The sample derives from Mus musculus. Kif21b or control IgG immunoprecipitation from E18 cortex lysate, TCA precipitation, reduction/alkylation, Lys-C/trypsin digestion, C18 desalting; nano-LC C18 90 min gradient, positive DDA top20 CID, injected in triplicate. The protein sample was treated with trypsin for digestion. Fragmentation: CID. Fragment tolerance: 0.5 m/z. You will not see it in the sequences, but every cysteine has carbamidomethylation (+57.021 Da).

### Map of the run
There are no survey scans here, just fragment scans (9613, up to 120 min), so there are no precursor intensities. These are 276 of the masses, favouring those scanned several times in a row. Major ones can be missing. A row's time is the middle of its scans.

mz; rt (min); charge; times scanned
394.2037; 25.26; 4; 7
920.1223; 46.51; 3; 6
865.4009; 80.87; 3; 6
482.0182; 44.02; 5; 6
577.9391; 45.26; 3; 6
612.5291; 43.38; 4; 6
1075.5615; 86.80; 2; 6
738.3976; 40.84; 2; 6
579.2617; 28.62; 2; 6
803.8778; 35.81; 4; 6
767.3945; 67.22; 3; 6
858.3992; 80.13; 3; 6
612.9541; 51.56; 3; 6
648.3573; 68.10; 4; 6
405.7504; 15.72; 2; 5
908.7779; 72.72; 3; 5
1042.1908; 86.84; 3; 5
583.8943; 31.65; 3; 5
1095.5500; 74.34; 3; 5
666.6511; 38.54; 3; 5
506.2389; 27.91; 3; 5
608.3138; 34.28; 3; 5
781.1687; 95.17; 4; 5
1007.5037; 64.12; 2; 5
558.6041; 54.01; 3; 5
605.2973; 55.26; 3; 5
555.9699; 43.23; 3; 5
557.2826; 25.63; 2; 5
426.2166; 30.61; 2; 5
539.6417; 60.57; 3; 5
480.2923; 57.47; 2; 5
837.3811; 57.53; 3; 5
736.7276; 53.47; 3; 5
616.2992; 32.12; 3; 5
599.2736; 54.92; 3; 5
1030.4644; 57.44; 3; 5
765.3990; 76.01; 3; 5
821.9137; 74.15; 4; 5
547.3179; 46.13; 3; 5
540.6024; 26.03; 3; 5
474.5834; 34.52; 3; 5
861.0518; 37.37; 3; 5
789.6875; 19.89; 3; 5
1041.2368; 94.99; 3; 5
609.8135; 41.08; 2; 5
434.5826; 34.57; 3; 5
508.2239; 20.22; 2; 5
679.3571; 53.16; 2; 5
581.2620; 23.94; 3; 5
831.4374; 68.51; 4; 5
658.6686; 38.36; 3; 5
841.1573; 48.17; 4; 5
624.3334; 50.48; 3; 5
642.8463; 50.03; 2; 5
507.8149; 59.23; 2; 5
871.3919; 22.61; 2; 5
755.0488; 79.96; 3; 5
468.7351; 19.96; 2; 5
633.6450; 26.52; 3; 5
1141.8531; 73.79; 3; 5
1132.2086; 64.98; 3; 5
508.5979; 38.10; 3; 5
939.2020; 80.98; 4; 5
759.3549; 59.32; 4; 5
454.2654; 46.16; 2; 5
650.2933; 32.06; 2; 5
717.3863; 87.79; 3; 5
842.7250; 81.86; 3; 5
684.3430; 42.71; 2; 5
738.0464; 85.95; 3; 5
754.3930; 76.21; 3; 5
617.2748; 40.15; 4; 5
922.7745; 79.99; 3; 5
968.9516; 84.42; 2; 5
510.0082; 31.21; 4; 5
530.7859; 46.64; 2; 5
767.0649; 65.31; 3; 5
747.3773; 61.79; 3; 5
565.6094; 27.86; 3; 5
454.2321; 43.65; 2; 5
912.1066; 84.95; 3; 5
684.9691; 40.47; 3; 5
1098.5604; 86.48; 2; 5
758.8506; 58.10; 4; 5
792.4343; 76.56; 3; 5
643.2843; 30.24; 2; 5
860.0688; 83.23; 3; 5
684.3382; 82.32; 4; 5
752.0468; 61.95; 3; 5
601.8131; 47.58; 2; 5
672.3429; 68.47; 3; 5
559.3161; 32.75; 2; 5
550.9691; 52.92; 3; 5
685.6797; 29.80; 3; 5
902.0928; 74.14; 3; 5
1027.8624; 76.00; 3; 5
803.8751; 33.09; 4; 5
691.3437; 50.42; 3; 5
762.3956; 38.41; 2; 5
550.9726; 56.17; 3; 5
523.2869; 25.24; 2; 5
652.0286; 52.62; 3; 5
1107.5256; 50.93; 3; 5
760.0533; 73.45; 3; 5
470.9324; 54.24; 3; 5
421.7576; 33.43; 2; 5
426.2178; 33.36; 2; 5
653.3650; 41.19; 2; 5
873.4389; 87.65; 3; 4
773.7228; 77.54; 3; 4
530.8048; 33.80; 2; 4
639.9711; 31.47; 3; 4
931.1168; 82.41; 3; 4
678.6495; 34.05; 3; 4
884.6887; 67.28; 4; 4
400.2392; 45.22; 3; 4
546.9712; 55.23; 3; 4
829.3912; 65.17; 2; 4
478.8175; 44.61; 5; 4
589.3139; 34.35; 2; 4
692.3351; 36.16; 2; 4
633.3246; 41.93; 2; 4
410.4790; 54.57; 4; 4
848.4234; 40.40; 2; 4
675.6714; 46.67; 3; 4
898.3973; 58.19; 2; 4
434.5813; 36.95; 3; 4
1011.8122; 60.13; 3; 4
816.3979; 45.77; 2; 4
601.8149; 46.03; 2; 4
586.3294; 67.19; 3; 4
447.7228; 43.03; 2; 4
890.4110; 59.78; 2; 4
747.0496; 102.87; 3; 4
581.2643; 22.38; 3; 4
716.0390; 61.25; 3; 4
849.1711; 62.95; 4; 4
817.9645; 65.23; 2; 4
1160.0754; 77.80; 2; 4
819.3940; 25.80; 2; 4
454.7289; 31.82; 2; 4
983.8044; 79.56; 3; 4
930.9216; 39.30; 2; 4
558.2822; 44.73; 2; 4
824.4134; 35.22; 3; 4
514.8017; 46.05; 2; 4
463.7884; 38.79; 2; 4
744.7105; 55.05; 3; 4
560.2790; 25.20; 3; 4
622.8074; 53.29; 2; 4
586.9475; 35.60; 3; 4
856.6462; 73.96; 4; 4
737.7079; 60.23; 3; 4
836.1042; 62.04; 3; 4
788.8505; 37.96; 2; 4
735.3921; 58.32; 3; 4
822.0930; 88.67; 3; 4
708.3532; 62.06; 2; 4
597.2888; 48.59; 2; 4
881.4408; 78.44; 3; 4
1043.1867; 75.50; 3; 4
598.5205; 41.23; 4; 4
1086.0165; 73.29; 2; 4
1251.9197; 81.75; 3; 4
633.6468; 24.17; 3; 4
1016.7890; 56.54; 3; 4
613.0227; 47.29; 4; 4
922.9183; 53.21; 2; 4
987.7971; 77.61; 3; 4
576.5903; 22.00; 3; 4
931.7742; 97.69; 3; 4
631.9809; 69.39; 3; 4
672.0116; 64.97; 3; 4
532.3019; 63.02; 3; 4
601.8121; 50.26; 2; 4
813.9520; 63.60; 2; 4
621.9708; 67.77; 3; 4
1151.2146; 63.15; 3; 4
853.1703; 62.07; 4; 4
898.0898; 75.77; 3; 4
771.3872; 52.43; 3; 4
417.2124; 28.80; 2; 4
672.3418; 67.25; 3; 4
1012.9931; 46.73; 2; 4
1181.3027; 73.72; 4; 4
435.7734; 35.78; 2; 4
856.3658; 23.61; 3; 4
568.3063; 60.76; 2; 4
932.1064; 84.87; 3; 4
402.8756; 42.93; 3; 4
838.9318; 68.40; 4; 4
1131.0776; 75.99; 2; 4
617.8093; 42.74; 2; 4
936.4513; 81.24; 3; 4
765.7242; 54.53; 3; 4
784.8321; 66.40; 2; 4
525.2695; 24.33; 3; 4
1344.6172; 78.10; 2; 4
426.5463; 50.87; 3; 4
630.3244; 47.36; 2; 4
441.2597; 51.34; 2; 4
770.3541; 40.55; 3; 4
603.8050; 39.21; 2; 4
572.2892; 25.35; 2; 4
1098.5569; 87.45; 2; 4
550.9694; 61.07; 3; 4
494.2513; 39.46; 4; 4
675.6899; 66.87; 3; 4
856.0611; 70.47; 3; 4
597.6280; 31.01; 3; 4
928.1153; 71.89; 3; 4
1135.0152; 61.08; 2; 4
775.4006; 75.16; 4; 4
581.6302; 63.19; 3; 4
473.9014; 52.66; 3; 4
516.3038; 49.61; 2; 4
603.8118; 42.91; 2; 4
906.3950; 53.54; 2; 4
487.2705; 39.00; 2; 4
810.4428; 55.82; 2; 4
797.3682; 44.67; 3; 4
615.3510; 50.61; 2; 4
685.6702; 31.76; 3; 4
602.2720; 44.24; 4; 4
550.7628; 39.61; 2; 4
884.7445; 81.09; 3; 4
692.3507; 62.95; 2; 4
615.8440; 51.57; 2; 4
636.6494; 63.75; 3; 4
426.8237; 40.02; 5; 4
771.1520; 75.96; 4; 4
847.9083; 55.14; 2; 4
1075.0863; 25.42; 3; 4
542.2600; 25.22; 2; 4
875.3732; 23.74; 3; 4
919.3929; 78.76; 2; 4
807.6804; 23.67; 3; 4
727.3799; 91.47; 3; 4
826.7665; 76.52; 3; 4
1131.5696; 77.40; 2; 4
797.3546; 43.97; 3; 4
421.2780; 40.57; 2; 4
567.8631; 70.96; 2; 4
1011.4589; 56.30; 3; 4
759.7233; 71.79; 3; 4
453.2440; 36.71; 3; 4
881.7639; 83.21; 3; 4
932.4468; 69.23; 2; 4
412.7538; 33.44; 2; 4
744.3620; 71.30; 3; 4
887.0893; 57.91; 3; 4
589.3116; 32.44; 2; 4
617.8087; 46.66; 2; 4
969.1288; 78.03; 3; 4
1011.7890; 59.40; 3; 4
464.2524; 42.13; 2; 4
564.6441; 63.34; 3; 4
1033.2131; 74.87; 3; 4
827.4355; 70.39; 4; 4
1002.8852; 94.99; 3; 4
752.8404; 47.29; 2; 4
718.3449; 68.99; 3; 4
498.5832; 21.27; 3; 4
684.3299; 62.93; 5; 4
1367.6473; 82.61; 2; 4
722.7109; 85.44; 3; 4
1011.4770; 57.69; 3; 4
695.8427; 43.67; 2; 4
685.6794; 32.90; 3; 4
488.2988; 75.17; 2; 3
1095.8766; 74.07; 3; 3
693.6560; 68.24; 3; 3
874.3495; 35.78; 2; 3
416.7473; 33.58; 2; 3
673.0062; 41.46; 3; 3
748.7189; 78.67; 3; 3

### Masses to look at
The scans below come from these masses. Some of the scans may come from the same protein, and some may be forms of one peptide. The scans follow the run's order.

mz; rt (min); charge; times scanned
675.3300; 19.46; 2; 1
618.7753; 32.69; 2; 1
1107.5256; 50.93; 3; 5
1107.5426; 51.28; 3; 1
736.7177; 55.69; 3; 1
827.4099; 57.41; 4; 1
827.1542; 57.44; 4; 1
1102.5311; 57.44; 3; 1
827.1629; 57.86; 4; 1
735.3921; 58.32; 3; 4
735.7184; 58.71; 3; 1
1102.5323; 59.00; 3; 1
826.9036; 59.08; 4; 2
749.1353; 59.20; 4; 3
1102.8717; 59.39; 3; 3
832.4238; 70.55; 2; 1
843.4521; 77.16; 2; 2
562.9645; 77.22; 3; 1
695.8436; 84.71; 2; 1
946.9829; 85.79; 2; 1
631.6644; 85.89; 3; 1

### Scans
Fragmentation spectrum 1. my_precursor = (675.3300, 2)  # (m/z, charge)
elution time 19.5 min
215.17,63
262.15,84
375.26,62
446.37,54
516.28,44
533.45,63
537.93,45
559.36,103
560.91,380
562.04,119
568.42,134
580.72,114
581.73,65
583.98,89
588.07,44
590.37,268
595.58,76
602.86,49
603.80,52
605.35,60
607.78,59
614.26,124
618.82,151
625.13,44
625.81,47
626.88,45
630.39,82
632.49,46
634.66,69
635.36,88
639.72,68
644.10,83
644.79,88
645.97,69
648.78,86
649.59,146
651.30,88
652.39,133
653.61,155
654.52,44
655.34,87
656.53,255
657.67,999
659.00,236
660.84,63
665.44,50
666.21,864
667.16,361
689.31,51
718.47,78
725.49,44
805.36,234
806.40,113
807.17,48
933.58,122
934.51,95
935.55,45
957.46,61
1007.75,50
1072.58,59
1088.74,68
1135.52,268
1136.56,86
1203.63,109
Assignment: LTSN(deam)QSQGSALDK, medium, 65%; else LTSNQ(deam)SQGSALDK, very low, 30%
Same sequence; the site is what is uncertain.
Protein: Kinesin-like protein KIF21B (Kif21b, Q9QXL1)
Marked peaks (best match): 215.17: b2 | 262.15: y2 | 375.26: y3 | 446.37: y4 | 533.45: y5 | 559.36: y11-H2O(2+) | 568.42: y11(2+) | 590.37: y6 | 614.26: b6-H2O | 618.82: y12(2+) | 632.49: b6 | 666.21: precursor-H2O(2+) | 718.47: y7 | 805.36: y8 | 806.40: y8 iso1 | 933.58: y9 | 957.46: b10-H2O | 1088.74: b11 | 1135.52: y11 | 1136.56: y11 iso1 | 1203.63: b12

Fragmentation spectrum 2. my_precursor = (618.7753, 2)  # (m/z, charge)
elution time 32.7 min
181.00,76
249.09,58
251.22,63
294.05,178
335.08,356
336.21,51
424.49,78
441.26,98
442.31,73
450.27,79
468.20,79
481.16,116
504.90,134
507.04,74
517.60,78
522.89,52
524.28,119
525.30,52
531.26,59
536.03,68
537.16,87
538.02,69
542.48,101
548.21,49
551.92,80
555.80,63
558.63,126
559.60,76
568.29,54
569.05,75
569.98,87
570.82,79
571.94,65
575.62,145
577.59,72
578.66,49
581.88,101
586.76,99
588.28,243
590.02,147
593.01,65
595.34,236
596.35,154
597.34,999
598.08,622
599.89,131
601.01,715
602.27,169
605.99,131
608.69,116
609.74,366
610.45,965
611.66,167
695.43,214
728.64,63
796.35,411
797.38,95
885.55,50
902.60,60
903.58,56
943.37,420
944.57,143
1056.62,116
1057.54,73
Assignment: (carb)-HIFTASSDCR, fairly high, 85%
Protein: Kinesin-like protein KIF21B (Kif21b, Q9QXL1)
Marked peaks: 181.00: b1 | 294.05: b2 | 335.08: y2 | 441.26: b3 | 450.27: y3 | 524.28: b4-H2O | 525.30: b4-H2O iso1 | 537.16: y4 | 542.48: b4 | 595.34: b5-H2O | 609.74: precursor-H2O(2+) | 695.43: y6 | 796.35: y7 | 797.38: y7 iso1 | 943.37: y8 | 944.57: y8 iso1 | 1056.62: y9 | 1057.54: y9 iso1

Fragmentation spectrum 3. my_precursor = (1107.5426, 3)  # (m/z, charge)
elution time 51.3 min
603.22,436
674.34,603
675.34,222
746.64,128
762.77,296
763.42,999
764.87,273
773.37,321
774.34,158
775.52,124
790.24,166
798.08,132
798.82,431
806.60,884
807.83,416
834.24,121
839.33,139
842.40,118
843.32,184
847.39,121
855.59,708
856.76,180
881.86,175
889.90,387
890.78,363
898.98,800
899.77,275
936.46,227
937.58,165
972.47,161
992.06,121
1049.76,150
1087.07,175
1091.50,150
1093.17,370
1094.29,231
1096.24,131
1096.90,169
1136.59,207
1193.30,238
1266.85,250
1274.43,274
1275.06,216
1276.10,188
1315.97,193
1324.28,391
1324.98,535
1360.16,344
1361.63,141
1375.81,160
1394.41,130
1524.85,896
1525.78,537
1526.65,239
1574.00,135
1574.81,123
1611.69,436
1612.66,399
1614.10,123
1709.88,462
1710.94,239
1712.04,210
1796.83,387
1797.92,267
Assignment: AITSAQGEHQINQM(ox)ALSPSGSM(ox)LYVASGNAVR, fairly high, 90%
Protein: Kinesin-like protein KIF21B (Kif21b, Q9QXL1)
Marked peaks: 603.22: y6 | 674.34: y7 | 675.34: y7 iso1 | 763.42: b14(2+) | 773.37: y8 | 774.34: y8 iso1 | 798.82: b15(2+) | 806.60: y16(2+) | 855.59: b16(2+) | 936.46: y9 | 937.58: y9 iso1 | 972.47: y19(2+) | 1049.76: y10 | 1093.17: y21(2+) | 1136.59: b11 or b22(2+) | 1193.30: b23(2+) | 1274.43: b24(2+) | 1324.28: b25(2+) | 1361.63: b13-NH3 | 1394.41: b27-H2O(2+) | 1524.85: y15 | 1574.00: b31(2+) | 1611.69: y16 | 1612.66: y16 iso1 | 1709.88: b16 | 1710.94: b16 iso1 | 1796.83: b17 | 1797.92: b17 iso1

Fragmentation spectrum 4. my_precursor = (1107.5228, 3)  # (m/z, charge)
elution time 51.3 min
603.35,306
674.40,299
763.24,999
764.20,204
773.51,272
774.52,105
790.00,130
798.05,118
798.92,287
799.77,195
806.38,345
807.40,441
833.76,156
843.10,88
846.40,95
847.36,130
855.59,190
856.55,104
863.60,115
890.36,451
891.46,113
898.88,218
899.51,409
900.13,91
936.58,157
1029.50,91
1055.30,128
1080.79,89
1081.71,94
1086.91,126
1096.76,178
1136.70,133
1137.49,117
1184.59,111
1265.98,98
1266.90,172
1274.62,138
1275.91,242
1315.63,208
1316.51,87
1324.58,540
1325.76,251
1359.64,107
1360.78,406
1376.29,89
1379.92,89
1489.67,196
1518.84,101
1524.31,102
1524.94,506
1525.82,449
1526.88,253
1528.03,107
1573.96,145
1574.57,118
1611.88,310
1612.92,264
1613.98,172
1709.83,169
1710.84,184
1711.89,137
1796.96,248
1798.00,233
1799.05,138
The same precursor as scan 3 and at about the same time. Shared peaks include that scan's b25(2+), b31(2+), y6, y7, y8, y9, y16 and y16(2+).
Assignment: AITSAQGEHQINQM(ox)ALSPSGSM(ox)LYVASGNAVR, fairly high, 85%
Protein: Kinesin-like protein KIF21B (Kif21b, Q9QXL1)
Marked peaks: 603.35: y6 | 674.40: y7 | 763.24: y15(2+) or b14(2+) | 773.51: y8 | 774.52: y8 iso1 | 798.92: b15(2+) | 806.38: y16(2+) | 855.59: b16(2+) | 936.58: y9 | 1136.70: b11 | 1274.62: b24(2+) | 1324.58: b25(2+) | 1359.64: b26(2+) | 1360.78: b13-H2O | 1524.31: b30(2+) | 1573.96: b31(2+) | 1611.88: y16 | 1612.92: y16 iso1 | 1709.83: b16 | 1710.84: b16 iso1 | 1796.96: b17 | 1798.00: b17 iso1

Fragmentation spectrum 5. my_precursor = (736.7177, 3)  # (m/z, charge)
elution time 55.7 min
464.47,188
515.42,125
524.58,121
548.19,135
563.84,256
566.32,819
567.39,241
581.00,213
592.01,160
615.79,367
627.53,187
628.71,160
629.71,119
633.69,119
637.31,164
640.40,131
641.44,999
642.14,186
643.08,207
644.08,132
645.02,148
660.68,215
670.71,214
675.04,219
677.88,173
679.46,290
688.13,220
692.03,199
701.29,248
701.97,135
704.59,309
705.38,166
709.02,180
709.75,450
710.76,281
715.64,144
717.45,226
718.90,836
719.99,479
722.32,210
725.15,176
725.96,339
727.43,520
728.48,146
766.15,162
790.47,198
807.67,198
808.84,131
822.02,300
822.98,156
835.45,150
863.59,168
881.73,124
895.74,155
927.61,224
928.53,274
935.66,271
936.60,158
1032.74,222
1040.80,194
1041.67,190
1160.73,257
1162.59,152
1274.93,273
Assignment: KW(kyn)DLDQQELIQQIPNAHK, medium, 80%
Protein: Kinesin-like protein KIF21B (Kif21b, Q9QXL1), if the peptide is right
Marked peaks: 566.32: y5 | 567.39: y5 iso1 | 581.00: b9(2+) | 679.46: y6 | 709.75: y12(2+) | 790.47: b6 | 807.67: y7 | 808.84: y7 iso1 | 822.02: b13(2+) | 927.61: b15(2+) | 935.66: y8 | 936.60: y8 iso1 | 1040.80: y17(2+) | 1160.73: b9

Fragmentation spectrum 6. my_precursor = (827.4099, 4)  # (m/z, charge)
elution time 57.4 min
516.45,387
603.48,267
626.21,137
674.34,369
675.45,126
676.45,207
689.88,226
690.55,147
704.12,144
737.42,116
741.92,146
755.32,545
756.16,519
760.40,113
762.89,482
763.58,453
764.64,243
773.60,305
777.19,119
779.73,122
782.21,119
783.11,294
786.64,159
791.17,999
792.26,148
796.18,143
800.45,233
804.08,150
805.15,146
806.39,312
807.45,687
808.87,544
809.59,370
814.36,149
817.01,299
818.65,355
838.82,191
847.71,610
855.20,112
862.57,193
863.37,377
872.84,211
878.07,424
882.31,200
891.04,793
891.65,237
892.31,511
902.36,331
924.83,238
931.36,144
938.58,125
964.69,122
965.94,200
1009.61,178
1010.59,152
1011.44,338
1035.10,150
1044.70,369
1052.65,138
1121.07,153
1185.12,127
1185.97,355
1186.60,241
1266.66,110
Assignment: AITSAQGEHQINQMALSPSGSM(ox)LYVASGNAVR as its M+2 isotope, fairly high, 85%
Protein: Kinesin-like protein KIF21B (Kif21b, Q9QXL1)
Marked peaks: 516.45: y5 | 603.48: y6 | 626.21: b12(2+) | 674.34: y7 | 675.45: y7 iso1 | 773.60: y8 | 791.17: b15(2+) | 806.39: y16(2+) | 847.71: b16(2+) | 863.37: y17(2+) | 891.04: b17(2+) | 1011.44: b20(2+) | 1185.12: b23(2+) | 1266.66: b24(2+) or y12-NH3

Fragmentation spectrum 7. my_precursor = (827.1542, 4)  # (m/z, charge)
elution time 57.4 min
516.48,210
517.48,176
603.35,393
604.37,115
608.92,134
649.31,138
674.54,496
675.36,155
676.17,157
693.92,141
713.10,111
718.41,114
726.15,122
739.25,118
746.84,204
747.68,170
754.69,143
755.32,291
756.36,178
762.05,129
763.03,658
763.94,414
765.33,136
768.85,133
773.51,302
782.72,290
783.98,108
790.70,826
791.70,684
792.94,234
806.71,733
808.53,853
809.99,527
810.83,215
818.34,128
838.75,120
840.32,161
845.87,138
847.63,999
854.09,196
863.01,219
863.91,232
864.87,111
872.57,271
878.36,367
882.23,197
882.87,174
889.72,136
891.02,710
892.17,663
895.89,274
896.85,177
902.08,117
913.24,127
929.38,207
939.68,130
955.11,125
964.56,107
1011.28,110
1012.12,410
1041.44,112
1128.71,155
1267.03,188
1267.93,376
Assignment: AITSAQGEHQINQMALSPSGSM(ox)LYVASGNAVR as its M+1 isotope, low, 45%; else AITSAQ(deam)GEHQINQMALSPSGSM(ox)LYVASGNAVR, very low, 10%; else AITSAQGEHQIN(deam)QMALSPSGSM(ox)LYVASGNAVR, very low, 10%; else AITSAQGEHQINQ(deam)MALSPSGSM(ox)LYVASGNAVR, very low, 10%
Protein: Kinesin-like protein KIF21B (Kif21b, Q9QXL1), if the peptide is right
Marked peaks (best match): 516.48: y5 | 603.35: y6 | 604.37: y6 iso1 | 674.54: y7 | 675.36: y7 iso1 | 763.03: y15(2+) | 773.51: y8 | 806.71: y16(2+) | 838.75: b16-H2O(2+) | 847.63: b16(2+) | 863.01: y17(2+) | 882.23: b17-H2O(2+) | 891.02: b17(2+) | 939.68: b18(2+) | 1128.71: b22(2+) | 1267.03: b24(2+)

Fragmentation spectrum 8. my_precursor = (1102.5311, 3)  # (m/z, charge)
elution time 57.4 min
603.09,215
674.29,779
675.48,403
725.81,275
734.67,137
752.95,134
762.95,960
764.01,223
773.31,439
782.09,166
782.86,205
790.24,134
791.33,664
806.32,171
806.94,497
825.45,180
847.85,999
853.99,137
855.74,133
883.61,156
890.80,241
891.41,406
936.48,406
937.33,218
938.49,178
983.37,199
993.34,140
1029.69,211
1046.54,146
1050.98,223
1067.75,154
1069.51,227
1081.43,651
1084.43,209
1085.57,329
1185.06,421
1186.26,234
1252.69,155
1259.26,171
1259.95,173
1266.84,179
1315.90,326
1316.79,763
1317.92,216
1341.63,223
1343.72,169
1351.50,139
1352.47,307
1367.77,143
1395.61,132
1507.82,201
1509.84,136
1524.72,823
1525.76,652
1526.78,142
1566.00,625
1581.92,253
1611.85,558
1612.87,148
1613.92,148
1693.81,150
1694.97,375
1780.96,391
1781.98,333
Assignment: AITSAQGEHQINQ(deam)MALSPSGSM(ox)LYVASGNAVR, very low, 35%; else AITSAQGEHQIN(deam)QMALSPSGSM(ox)LYVASGNAVR, very low, 35%; else AITSAQGEHQ(deam)INQMALSPSGSM(ox)LYVASGNAVR, very low, 10%
Same sequence; the site is what is uncertain.
Protein: Kinesin-like protein KIF21B (Kif21b, Q9QXL1), if the peptide is right
Marked peaks (best match): 674.29: y7 | 675.48: y7 iso1 | 762.95: y15(2+) | 773.31: y8 | 791.33: b15(2+) | 806.32: y16(2+) | 847.85: b16(2+) | 853.99: y17-H2O(2+) | 891.41: b17(2+) | 936.48: y9 | 937.33: y9 iso1 | 983.37: b19(2+) | 1046.54: b21-H2O(2+) | 1085.57: y21(2+) | 1316.79: b25(2+) | 1352.47: b26(2+) | 1367.77: y26(2+) | 1395.61: b27(2+) | 1507.82: b30-H2O(2+) or y15-NH3 | 1524.72: y15 | 1525.76: y15 iso1 | 1581.92: b15 | 1611.85: y16 | 1612.87: y16 iso1 | 1694.97: b16

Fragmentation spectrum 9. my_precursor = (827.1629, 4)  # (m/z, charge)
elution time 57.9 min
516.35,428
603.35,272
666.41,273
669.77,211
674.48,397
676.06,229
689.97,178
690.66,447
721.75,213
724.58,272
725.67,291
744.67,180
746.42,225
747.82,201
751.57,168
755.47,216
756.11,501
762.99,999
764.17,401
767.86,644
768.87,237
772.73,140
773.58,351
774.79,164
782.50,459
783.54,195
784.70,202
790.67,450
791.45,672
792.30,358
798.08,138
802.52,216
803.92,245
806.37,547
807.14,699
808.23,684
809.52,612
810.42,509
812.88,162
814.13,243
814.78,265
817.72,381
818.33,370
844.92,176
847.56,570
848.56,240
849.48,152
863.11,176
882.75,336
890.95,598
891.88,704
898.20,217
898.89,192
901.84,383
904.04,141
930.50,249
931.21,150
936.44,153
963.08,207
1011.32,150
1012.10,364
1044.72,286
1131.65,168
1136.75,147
Assignment: AITSAQGEHQINQMALSPSGSM(ox)LYVASGNAVR as its M+1 isotope, medium, 80%
Protein: Kinesin-like protein KIF21B (Kif21b, Q9QXL1), if the peptide is right
Marked peaks: 516.35: y5 | 603.35: y6 | 674.48: y7 | 689.97: b13(2+) | 755.47: b14(2+) or y8-H2O | 773.58: y8 | 806.37: y16(2+) | 847.56: b16(2+) | 863.11: y17(2+) | 890.95: b17(2+) | 898.89: y18(2+) | 936.44: y9 | 1136.75: b11

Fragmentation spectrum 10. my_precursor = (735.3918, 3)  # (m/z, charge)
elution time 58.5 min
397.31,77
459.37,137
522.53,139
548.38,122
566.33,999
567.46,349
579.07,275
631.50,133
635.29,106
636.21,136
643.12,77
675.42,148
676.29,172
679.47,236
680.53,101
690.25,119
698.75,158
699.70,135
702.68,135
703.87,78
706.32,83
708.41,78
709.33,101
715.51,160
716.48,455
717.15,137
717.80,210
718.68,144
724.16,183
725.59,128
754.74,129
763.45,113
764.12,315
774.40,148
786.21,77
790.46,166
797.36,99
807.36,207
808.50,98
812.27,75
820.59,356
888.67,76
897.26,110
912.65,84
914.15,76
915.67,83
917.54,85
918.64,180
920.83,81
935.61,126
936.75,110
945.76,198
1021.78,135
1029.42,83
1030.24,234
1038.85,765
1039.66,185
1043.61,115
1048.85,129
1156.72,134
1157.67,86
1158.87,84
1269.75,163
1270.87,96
Assignment: KWDLDQQELIQQIPNAHK, high, 99%
Protein: Kinesin-like protein KIF21B (Kif21b, Q9QXL1)
Marked peaks: 522.53: b8(2+) | 548.38: y5-H2O | 566.33: y5 | 567.46: y5 iso1 | 579.07: b9(2+) | 635.29: b10(2+) | 679.47: y6 | 680.53: y6 iso1 | 763.45: b12(2+) | 774.40: y13(2+) | 786.21: b6 | 790.46: y7-NH3 | 807.36: y7 | 808.50: y7 iso1 | 935.61: y8 | 945.76: y16(2+) | 1038.85: y17(2+) | 1043.61: b8 | 1156.72: b9 | 1157.67: b9 iso1 | 1269.75: b10 | 1270.87: b10 iso1

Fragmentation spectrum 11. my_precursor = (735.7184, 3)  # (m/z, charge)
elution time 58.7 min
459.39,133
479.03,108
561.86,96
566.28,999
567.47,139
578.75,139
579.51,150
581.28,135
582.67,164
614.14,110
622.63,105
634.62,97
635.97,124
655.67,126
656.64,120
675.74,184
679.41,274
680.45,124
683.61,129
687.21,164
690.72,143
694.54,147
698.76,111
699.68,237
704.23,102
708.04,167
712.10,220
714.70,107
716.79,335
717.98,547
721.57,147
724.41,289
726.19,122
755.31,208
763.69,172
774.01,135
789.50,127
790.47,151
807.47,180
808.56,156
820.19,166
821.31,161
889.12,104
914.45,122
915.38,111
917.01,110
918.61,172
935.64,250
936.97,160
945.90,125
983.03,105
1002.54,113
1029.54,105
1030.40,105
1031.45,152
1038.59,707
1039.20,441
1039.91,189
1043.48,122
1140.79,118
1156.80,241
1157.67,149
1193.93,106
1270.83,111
Assignment: KWDLDQQELIQQIPNAHK as its M+1 isotope, medium, 80%; else KWDLDQQ(deam)ELIQQIPNAHK, very low, 5%
Protein: Kinesin-like protein KIF21B (Kif21b, Q9QXL1)
Marked peaks (best match): 566.28: y5 | 567.47: y5 iso1 | 578.75: b9(2+) | 581.28: y10(2+) | 679.41: y6 | 680.45: y6 iso1 | 699.68: b11(2+) | 763.69: b12(2+) | 774.01: y13(2+) | 789.50: y7-H2O | 790.47: y7-NH3 | 807.47: y7 | 820.19: b13(2+) | 914.45: b7 | 935.64: y8 | 1029.54: b17(2+) or y17-H2O(2+) | 1038.59: y17(2+) | 1043.48: b8

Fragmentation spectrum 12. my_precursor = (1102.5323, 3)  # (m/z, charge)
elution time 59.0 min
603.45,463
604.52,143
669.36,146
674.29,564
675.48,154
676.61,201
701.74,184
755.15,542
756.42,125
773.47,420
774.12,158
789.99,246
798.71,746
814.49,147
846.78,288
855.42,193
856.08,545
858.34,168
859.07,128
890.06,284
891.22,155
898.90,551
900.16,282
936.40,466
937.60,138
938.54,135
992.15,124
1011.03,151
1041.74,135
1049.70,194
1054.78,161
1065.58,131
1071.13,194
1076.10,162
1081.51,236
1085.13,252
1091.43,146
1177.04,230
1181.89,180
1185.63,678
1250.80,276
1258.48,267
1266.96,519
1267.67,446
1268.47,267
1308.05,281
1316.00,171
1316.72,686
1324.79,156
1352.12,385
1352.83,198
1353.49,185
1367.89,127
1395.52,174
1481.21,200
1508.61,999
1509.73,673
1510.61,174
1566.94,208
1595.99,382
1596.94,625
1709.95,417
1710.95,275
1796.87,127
Assignment: AITSAQGEHQ(deam)INQM(ox)ALSPSGSMLYVASGNAVR, very low, 20%; else AITSAQGEHQINQ(deam)M(ox)ALSPSGSMLYVASGNAVR, very low, 15%; else AITSAQGEHQIN(deam)QM(ox)ALSPSGSMLYVASGNAVR, very low, 10%; else AITSAQ(deam)GEHQINQM(ox)ALSPSGSMLYVASGNAVR, very low, 10%
Same sequence; the site is what is uncertain.
Protein: Kinesin-like protein KIF21B (Kif21b, Q9QXL1), if the peptide is right
Marked peaks (best match): 603.45: y6 | 604.52: y6 iso1 | 674.29: y7 | 675.48: y7 iso1 | 755.15: y15(2+) | 756.42: y8-NH3 | 773.47: y8 | 798.71: y16(2+) | 855.42: y17(2+) | 856.08: b16(2+) | 936.40: y9 | 937.60: y9 iso1 | 1011.03: b20-H2O(2+) | 1049.70: y10 | 1076.10: y21-H2O(2+) | 1085.13: y21(2+) | 1185.63: b23(2+) | 1266.96: b24(2+) | 1267.67: y12 | 1268.47: y12 iso1 | 1316.72: b25(2+) | 1324.79: y13 | 1352.12: b26(2+) | 1367.89: y26(2+) | 1395.52: b27(2+) | 1481.21: b29(2+) | 1508.61: y15 | 1509.73: y15 iso1 | 1595.99: y16

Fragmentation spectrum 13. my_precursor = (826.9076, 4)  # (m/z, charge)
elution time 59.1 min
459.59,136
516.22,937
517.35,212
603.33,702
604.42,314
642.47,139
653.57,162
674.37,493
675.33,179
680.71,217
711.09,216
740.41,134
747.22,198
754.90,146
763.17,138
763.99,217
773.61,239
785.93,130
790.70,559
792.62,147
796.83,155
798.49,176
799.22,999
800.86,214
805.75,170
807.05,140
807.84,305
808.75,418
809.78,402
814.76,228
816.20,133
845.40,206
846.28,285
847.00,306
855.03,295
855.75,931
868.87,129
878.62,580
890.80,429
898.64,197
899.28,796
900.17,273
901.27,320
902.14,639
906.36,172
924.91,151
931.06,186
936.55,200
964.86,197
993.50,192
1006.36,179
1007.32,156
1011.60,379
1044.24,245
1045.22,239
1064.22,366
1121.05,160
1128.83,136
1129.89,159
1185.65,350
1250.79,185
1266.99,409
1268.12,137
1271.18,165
Against scan 4, the neutral mass is about 15.95 Da lighter. Shared peaks include that scan's b15(2+), b16(2+), y6, y7, y8 and y9. Moved by the same mass, divided by the ion's charge: scan 4's b24(2+) to 1266.99, y16(2+) to 798.49.
Assignment: AITSAQGEHQINQM(ox)ALSPSGSMLYVASGNAVR, medium, 65%; else AITSAQGEHQINQMALSPSGSM(ox)LYVASGNAVR, very low, 25%
Same sequence; the site is what is uncertain.
Protein: Kinesin-like protein KIF21B (Kif21b, Q9QXL1)
Marked peaks (best match): 516.22: y5 | 517.35: y5 iso1 | 603.33: y6 | 604.42: y6 iso1 | 674.37: y7 | 675.33: y7 iso1 | 740.41: b8-H2O | 773.61: y8 | 798.49: y16(2+) | 799.22: b15(2+) | 855.03: y17(2+) | 855.75: b16(2+) | 890.80: y18(2+) | 899.28: b17(2+) | 936.55: y9 | 1128.83: b22(2+) | 1266.99: b24(2+)

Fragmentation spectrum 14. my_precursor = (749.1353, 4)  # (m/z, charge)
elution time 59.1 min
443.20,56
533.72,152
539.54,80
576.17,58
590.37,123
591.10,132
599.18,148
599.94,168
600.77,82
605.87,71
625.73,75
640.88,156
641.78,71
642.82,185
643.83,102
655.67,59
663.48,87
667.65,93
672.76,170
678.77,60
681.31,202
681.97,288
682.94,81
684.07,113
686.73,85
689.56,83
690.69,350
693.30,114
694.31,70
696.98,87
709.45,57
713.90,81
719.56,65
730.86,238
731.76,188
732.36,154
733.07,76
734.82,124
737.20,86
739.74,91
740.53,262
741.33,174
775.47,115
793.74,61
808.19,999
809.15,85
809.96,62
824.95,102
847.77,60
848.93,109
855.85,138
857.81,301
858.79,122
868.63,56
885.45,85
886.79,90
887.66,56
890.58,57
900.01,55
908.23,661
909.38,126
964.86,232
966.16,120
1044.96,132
Assignment: LTGHIGPVMCLTVTQTSNQHDLVVTGSK, fairly high, 90%
Protein: Kinesin-like protein KIF21B (Kif21b, Q9QXL1)
Marked peaks: 590.37: y6 | 640.88: b12(2+) | 690.69: b13(2+) | 775.47: b8 | 808.19: y15(2+) | 857.81: y16(2+) | 908.23: y17(2+) or y25(3+) | 964.86: y18(2+)

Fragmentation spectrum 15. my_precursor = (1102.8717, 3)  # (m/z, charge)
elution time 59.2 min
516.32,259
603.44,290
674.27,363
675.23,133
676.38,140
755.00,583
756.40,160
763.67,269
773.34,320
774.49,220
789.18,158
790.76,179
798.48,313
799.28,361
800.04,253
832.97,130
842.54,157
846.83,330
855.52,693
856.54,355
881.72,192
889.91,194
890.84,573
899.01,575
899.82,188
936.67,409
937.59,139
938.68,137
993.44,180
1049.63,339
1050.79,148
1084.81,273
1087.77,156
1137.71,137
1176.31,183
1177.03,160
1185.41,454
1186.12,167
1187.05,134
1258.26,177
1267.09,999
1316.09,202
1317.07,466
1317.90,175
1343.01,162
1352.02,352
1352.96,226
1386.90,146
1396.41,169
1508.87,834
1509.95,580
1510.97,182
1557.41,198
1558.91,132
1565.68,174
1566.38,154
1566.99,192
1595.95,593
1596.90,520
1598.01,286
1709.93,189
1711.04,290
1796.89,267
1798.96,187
Assignment: AITSAQ(deam)GEHQINQM(ox)ALSPSGSMLYVASGNAVR as its M+1 isotope, medium, 80%
Protein: Kinesin-like protein KIF21B (Kif21b, Q9QXL1), if the peptide is right
Marked peaks: 516.32: y5 | 603.44: y6 | 674.27: y7 | 675.23: y7 iso1 | 773.34: y8 | 798.48: y16(2+) | 881.72: y18-H2O(2+) | 890.84: y18(2+) | 936.67: y9 | 937.59: y9 iso1 | 1049.63: y10 | 1050.79: y10 iso1 | 1137.71: b11 | 1185.41: b23(2+) | 1258.26: b24-H2O(2+) | 1267.09: b24(2+) | 1317.07: b25(2+) | 1352.02: b26(2+) | 1386.90: b27-H2O(2+) | 1508.87: y15 | 1509.95: y15 iso1 | 1557.41: b31-H2O(2+) | 1566.38: b31(2+) | 1595.95: y16 | 1596.90: y16 iso1 | 1711.04: b16

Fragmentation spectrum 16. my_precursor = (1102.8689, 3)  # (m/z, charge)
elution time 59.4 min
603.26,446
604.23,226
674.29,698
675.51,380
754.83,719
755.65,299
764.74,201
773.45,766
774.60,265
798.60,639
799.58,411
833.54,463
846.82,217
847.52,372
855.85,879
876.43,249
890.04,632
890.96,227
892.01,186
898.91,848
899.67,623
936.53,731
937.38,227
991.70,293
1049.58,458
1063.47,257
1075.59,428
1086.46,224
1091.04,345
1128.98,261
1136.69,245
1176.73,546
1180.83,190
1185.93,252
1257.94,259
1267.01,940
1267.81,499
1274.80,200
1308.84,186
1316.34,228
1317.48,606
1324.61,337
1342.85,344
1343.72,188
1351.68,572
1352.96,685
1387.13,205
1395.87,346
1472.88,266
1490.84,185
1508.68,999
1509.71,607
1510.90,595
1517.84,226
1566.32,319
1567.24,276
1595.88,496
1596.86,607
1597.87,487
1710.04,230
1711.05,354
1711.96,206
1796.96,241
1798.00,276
Assignment: AITSAQGEHQIN(deam)QM(ox)ALSPSGSMLYVASGNAVR as its M+1 isotope, medium, 70%; else AITSAQGEHQINQ(deam)M(ox)ALSPSGSMLYVASGNAVR as its M+1 isotope, very low, 20%
Protein: Kinesin-like protein KIF21B (Kif21b, Q9QXL1)
Marked peaks (best match): 603.26: y6 | 604.23: y6 iso1 | 674.29: y7 | 773.45: y8 | 774.60: y8 iso1 | 798.60: y16(2+) | 855.85: b16(2+) | 936.53: y9 | 937.38: y9 iso1 | 991.70: b19(2+) | 1049.58: y10 | 1063.47: b21(2+) | 1128.98: b22(2+) | 1136.69: b11 | 1180.83: y11 | 1185.93: b23(2+) | 1267.01: b24(2+) | 1274.80: y24(2+) | 1324.61: y13 | 1387.13: b27-NH3(2+) or b27-H2O(2+) | 1395.87: b27(2+) | 1490.84: y15-H2O | 1508.68: y15 | 1509.71: y15 iso1 | 1566.32: b31(2+) | 1595.88: y16 | 1596.86: y16 iso1

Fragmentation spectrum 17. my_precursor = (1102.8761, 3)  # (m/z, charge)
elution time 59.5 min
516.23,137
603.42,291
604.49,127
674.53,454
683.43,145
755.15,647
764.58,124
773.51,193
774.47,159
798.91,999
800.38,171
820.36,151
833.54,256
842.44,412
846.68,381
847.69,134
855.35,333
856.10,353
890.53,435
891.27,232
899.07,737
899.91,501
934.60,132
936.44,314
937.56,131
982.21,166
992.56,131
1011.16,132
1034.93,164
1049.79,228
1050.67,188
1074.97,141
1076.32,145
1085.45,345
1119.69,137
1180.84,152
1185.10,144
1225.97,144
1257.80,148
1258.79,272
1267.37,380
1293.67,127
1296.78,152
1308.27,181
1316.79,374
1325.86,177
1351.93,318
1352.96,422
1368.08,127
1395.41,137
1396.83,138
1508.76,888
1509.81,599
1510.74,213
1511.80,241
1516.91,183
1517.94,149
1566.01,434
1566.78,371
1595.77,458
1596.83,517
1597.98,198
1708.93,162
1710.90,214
Assignment: AITSAQGEHQ(deam)INQM(ox)ALSPSGSMLYVASGNAVR as its M+1 isotope, low, 50%; else AITSAQGEHQ(deam)INQ(deam)M(ox)ALSPSGSMLYVASGNAVR, very low, 10%; else AITSAQGEHQ(deam)IN(deam)QM(ox)ALSPSGSMLYVASGNAVR, very low, 10%
Protein: Kinesin-like protein KIF21B (Kif21b, Q9QXL1), if the peptide is right
Marked peaks (best match): 516.23: y5 | 603.42: y6 | 604.49: y6 iso1 | 674.53: y7 | 773.51: y8 | 855.35: y17(2+) | 856.10: b16(2+) | 890.53: y18(2+) | 936.44: y9 | 937.56: y9 iso1 | 1011.16: b20-H2O(2+) | 1049.79: y10 | 1050.67: y10 iso1 | 1085.45: y21(2+) | 1180.84: y11 | 1267.37: b24(2+) | 1316.79: b25(2+) | 1351.93: b26(2+) | 1368.08: y26(2+) | 1508.76: y15 | 1509.81: y15 iso1 | 1516.91: b30(2+) | 1566.01: b31(2+) | 1595.77: y16 | 1596.83: y16 iso1 | 1708.93: y17 | 1710.90: b16

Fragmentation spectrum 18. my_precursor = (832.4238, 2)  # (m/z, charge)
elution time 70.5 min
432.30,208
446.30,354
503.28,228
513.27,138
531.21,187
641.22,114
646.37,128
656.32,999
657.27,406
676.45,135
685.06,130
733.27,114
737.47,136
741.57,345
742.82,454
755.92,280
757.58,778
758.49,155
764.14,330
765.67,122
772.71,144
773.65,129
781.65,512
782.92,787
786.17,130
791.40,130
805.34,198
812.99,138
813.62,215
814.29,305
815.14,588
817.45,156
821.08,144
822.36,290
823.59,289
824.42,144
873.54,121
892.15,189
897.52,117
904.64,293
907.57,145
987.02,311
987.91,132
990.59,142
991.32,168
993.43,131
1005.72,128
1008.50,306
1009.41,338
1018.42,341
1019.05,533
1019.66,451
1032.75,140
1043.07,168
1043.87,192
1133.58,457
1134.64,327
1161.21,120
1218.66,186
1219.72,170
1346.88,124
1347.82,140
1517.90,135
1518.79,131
Assignment: VW(diox)NVDNFTPIGEIK, fairly high, 90%
Protein: Kinesin-like protein KIF21B (Kif21b, Q9QXL1)
Marked peaks: 432.30: b3 | 446.30: y4 | 503.28: a4 | 513.27: b4-H2O | 531.21: b4 | 646.37: b5 | 656.32: y6 | 657.27: y6 iso1 | 757.58: y7 | 758.49: y7 iso1 | 782.92: y13(2+) | 904.64: y8 | 907.57: b7 | 990.59: b8-H2O | 991.32: b8-NH3 | 1008.50: b8 | 1018.42: y9 | 1133.58: y10 | 1134.64: y10 iso1 | 1218.66: b10 | 1219.72: b10 iso1 | 1346.88: y12 | 1517.90: b13 | 1518.79: b13 iso1

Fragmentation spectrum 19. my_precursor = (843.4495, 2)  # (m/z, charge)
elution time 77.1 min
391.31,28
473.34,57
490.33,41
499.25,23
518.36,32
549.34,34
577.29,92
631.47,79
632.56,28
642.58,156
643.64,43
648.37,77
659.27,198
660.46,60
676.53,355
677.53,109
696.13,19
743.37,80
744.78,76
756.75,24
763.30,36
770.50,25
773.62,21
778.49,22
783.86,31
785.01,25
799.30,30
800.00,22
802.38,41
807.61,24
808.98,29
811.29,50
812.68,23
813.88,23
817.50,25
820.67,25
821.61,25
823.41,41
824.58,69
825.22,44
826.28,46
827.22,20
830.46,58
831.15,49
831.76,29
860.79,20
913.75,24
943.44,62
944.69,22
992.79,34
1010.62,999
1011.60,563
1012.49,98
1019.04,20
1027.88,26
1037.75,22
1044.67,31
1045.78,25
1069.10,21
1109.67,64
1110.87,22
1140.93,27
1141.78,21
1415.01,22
Assignment: LWNYVPGLTPCLPR, high, 99%
Protein: Kinesin-like protein KIF21B (Kif21b, Q9QXL1)
Marked peaks: 549.34: a4 | 577.29: b4 | 648.37: a5 | 659.27: b5-NH3 | 660.46: b5-NH3 iso1 | 676.53: b5 | 677.53: b5 iso1 | 743.37: y6 | 830.46: b7 | 1010.62: y9 | 1011.60: y9 iso1 | 1044.67: b9 | 1045.78: b9 iso1 | 1109.67: y10 | 1110.87: y10 iso1

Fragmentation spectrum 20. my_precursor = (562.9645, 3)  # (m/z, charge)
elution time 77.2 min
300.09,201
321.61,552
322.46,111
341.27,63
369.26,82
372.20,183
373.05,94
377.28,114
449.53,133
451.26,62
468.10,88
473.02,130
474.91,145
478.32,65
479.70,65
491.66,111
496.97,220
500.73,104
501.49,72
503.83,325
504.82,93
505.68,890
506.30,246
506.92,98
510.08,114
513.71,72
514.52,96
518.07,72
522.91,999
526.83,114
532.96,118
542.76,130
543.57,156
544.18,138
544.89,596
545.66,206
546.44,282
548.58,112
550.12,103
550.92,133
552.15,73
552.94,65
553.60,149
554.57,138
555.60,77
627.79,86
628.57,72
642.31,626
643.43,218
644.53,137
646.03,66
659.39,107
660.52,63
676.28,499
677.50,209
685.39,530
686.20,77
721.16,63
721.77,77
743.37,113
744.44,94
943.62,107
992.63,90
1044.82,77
Assignment: LWNYVPGLTPCLPR as its M+1 isotope, medium, 75%; else LWN(deam)YVPGLTPCLPR, very low, 5%
Either deamidation, or the instrument picked a heavier isotope.
Protein: Kinesin-like protein KIF21B (Kif21b, Q9QXL1), if the peptide is right
Marked peaks (best match): 300.09: b2 | 321.61: y5(2+) | 372.20: y6(2+) | 505.68: y9(2+) | 513.71: b9-H2O(2+) | 522.91: b9(2+) | 546.44: y10-H2O(2+) | 642.31: y5 | 643.43: y5 iso1 | 676.28: b5 | 743.37: y6

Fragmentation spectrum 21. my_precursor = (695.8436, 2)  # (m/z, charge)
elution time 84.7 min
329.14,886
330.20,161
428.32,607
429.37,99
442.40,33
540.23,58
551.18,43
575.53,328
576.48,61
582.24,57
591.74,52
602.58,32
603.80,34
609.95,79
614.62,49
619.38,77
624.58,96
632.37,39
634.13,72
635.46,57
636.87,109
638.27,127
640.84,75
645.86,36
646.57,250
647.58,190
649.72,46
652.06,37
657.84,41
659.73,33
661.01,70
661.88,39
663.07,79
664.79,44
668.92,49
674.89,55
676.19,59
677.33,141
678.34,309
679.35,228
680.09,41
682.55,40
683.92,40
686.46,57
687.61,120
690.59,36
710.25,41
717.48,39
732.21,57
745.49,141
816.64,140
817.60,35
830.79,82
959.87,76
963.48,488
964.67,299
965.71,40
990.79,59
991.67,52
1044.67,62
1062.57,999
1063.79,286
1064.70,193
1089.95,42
Assignment: DWVCALAFVPGR, high, 99%
Protein: Kinesin-like protein KIF21B (Kif21b, Q9QXL1)
Marked peaks: 329.14: y3 | 428.32: y4 | 429.37: y4 iso1 | 575.53: y5 | 576.48: y5 iso1 | 632.37: b5 | 646.57: y6 | 745.49: b6 | 816.64: b7 | 817.60: b7 iso1 | 830.79: y8 | 963.48: b8 | 964.67: b8 iso1 | 990.79: y9 | 1044.67: b9-H2O | 1062.57: b9

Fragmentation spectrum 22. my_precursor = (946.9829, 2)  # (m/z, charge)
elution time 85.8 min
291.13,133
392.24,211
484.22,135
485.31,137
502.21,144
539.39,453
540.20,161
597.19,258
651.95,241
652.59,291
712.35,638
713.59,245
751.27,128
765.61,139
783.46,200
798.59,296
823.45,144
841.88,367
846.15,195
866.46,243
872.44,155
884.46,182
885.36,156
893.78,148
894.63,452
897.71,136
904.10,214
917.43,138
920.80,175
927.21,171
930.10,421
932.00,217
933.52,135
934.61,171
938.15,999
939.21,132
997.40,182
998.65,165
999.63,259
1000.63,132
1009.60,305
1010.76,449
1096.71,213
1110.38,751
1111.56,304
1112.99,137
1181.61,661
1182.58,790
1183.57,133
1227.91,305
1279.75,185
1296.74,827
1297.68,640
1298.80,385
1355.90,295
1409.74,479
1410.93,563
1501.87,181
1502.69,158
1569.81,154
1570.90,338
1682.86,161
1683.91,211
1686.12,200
Assignment: PILCLDATDELLFTGSK, high, 99%
Protein: Kinesin-like protein KIF21B (Kif21b, Q9QXL1)
Marked peaks: 291.13: y3 | 392.24: y4 | 484.22: b4 | 539.39: y5 | 540.20: y5 iso1 | 597.19: b5 | 652.59: y6 | 712.35: b6 | 765.61: y7 | 783.46: b7 | 841.88: y15(2+) | 866.46: b8-H2O | 884.46: b8 | 894.63: y8 | 938.15: precursor-H2O(2+) | 999.63: b9 | 1000.63: b9 iso1 | 1009.60: y9 | 1110.38: y10 | 1111.56: y10 iso1 | 1181.61: y11 | 1279.75: y12-NH3 | 1296.74: y12 | 1297.68: y12 iso1 | 1409.74: y13 | 1501.87: b13 | 1502.69: b13 iso1 | 1569.81: y14 | 1682.86: y15

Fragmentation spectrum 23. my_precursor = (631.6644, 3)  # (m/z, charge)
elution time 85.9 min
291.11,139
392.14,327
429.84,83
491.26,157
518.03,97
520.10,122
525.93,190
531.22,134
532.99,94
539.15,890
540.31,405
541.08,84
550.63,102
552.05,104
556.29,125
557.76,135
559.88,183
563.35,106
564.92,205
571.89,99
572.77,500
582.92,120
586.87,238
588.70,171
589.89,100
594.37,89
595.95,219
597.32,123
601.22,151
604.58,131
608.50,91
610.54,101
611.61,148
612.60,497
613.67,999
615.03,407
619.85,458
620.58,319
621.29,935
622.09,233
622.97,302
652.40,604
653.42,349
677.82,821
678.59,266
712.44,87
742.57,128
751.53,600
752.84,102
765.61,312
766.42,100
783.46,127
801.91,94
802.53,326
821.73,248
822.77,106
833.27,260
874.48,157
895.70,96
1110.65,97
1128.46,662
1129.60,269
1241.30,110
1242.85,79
The same neutral mass as scan 22, in a different charge state and at about the same time. Recurring here: that scan's b6, b7, y3, y4, y5, y6, y7 and y10.
Assignment: PILCLDATDELLFTGSK, high, 99%
Protein: Kinesin-like protein KIF21B (Kif21b, Q9QXL1)
Marked peaks: 291.11: y3 | 392.14: y4 | 491.26: b9-H2O(2+) | 539.15: y5 | 540.31: y5 iso1 | 564.92: b10(2+) | 597.32: b5 | 612.60: b11-H2O(2+) | 621.29: b11(2+) | 652.40: y6 | 677.82: b12(2+) | 712.44: b6 | 742.57: b13-H2O(2+) | 751.53: b13(2+) | 765.61: y7 | 766.42: y7 iso1 | 783.46: b7 | 801.91: b14(2+) | 1110.65: y10 | 1128.46: b10 | 1129.60: b10 iso1

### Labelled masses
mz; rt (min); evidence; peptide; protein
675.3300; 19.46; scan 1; LTSN(deam)QSQGSALDK (site uncertain); Kif21b
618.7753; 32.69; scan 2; (carb)-HIFTASSDCR; Kif21b
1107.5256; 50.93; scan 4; AITSAQGEHQINQM(ox)ALSPSGSM(ox)LYVASGNAVR; Kif21b
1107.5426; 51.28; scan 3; AITSAQGEHQINQM(ox)ALSPSGSM(ox)LYVASGNAVR; Kif21b
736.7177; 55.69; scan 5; KW(kyn)DLDQQELIQQIPNAHK (uncertain); Kif21b, if the peptide is right
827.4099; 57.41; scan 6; AITSAQGEHQINQMALSPSGSM(ox)LYVASGNAVR as its M+2 isotope; Kif21b
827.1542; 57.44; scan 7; AITSAQGEHQINQMALSPSGSM(ox)LYVASGNAVR as its M+1 isotope (only a guess); Kif21b, if the peptide is right
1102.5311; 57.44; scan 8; AITSAQGEHQINQ(deam)MALSPSGSM(ox)LYVASGNAVR (only a guess); Kif21b, if the peptide is right
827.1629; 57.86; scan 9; AITSAQGEHQINQMALSPSGSM(ox)LYVASGNAVR as its M+1 isotope (uncertain); Kif21b, if the peptide is right
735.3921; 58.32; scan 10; KWDLDQQELIQQIPNAHK; Kif21b
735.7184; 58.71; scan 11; KWDLDQQELIQQIPNAHK as its M+1 isotope (modification uncertain); Kif21b
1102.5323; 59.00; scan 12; AITSAQGEHQ(deam)INQM(ox)ALSPSGSMLYVASGNAVR (only a guess); Kif21b, if the peptide is right
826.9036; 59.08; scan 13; AITSAQGEHQINQM(ox)ALSPSGSMLYVASGNAVR (site uncertain); Kif21b
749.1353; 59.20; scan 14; LTGHIGPVMCLTVTQTSNQHDLVVTGSK; Kif21b
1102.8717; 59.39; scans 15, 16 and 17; AITSAQ(deam)GEHQINQM(ox)ALSPSGSMLYVASGNAVR as its M+1 isotope (uncertain); Kif21b, if the peptide is right
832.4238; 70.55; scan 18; VW(diox)NVDNFTPIGEIK; Kif21b
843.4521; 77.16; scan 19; LWNYVPGLTPCLPR; Kif21b
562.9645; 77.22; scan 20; LWNYVPGLTPCLPR as its M+1 isotope (uncertain); Kif21b, if the peptide is right
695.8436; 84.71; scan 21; DWVCALAFVPGR; Kif21b
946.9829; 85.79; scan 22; PILCLDATDELLFTGSK; Kif21b
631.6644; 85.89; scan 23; PILCLDATDELLFTGSK; Kif21b

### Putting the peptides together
- Scans 1, 2, 3, 4, 6, 10, 11, 13, 14, 16, 18, 19, 21, 22 and 23: 9 peptides of Kinesin-like protein KIF21B (Kif21b, Q9QXL1). These scans cover residues 1258-1270, 1312-1328, 1407-1438, 1451-1478, 1530-1559, 1573-1586, 1601-1610 and 1613-1626 of its 1668 residues. Scans 5, 7, 8, 9, 12, 15, 17 and 20 may belong here too.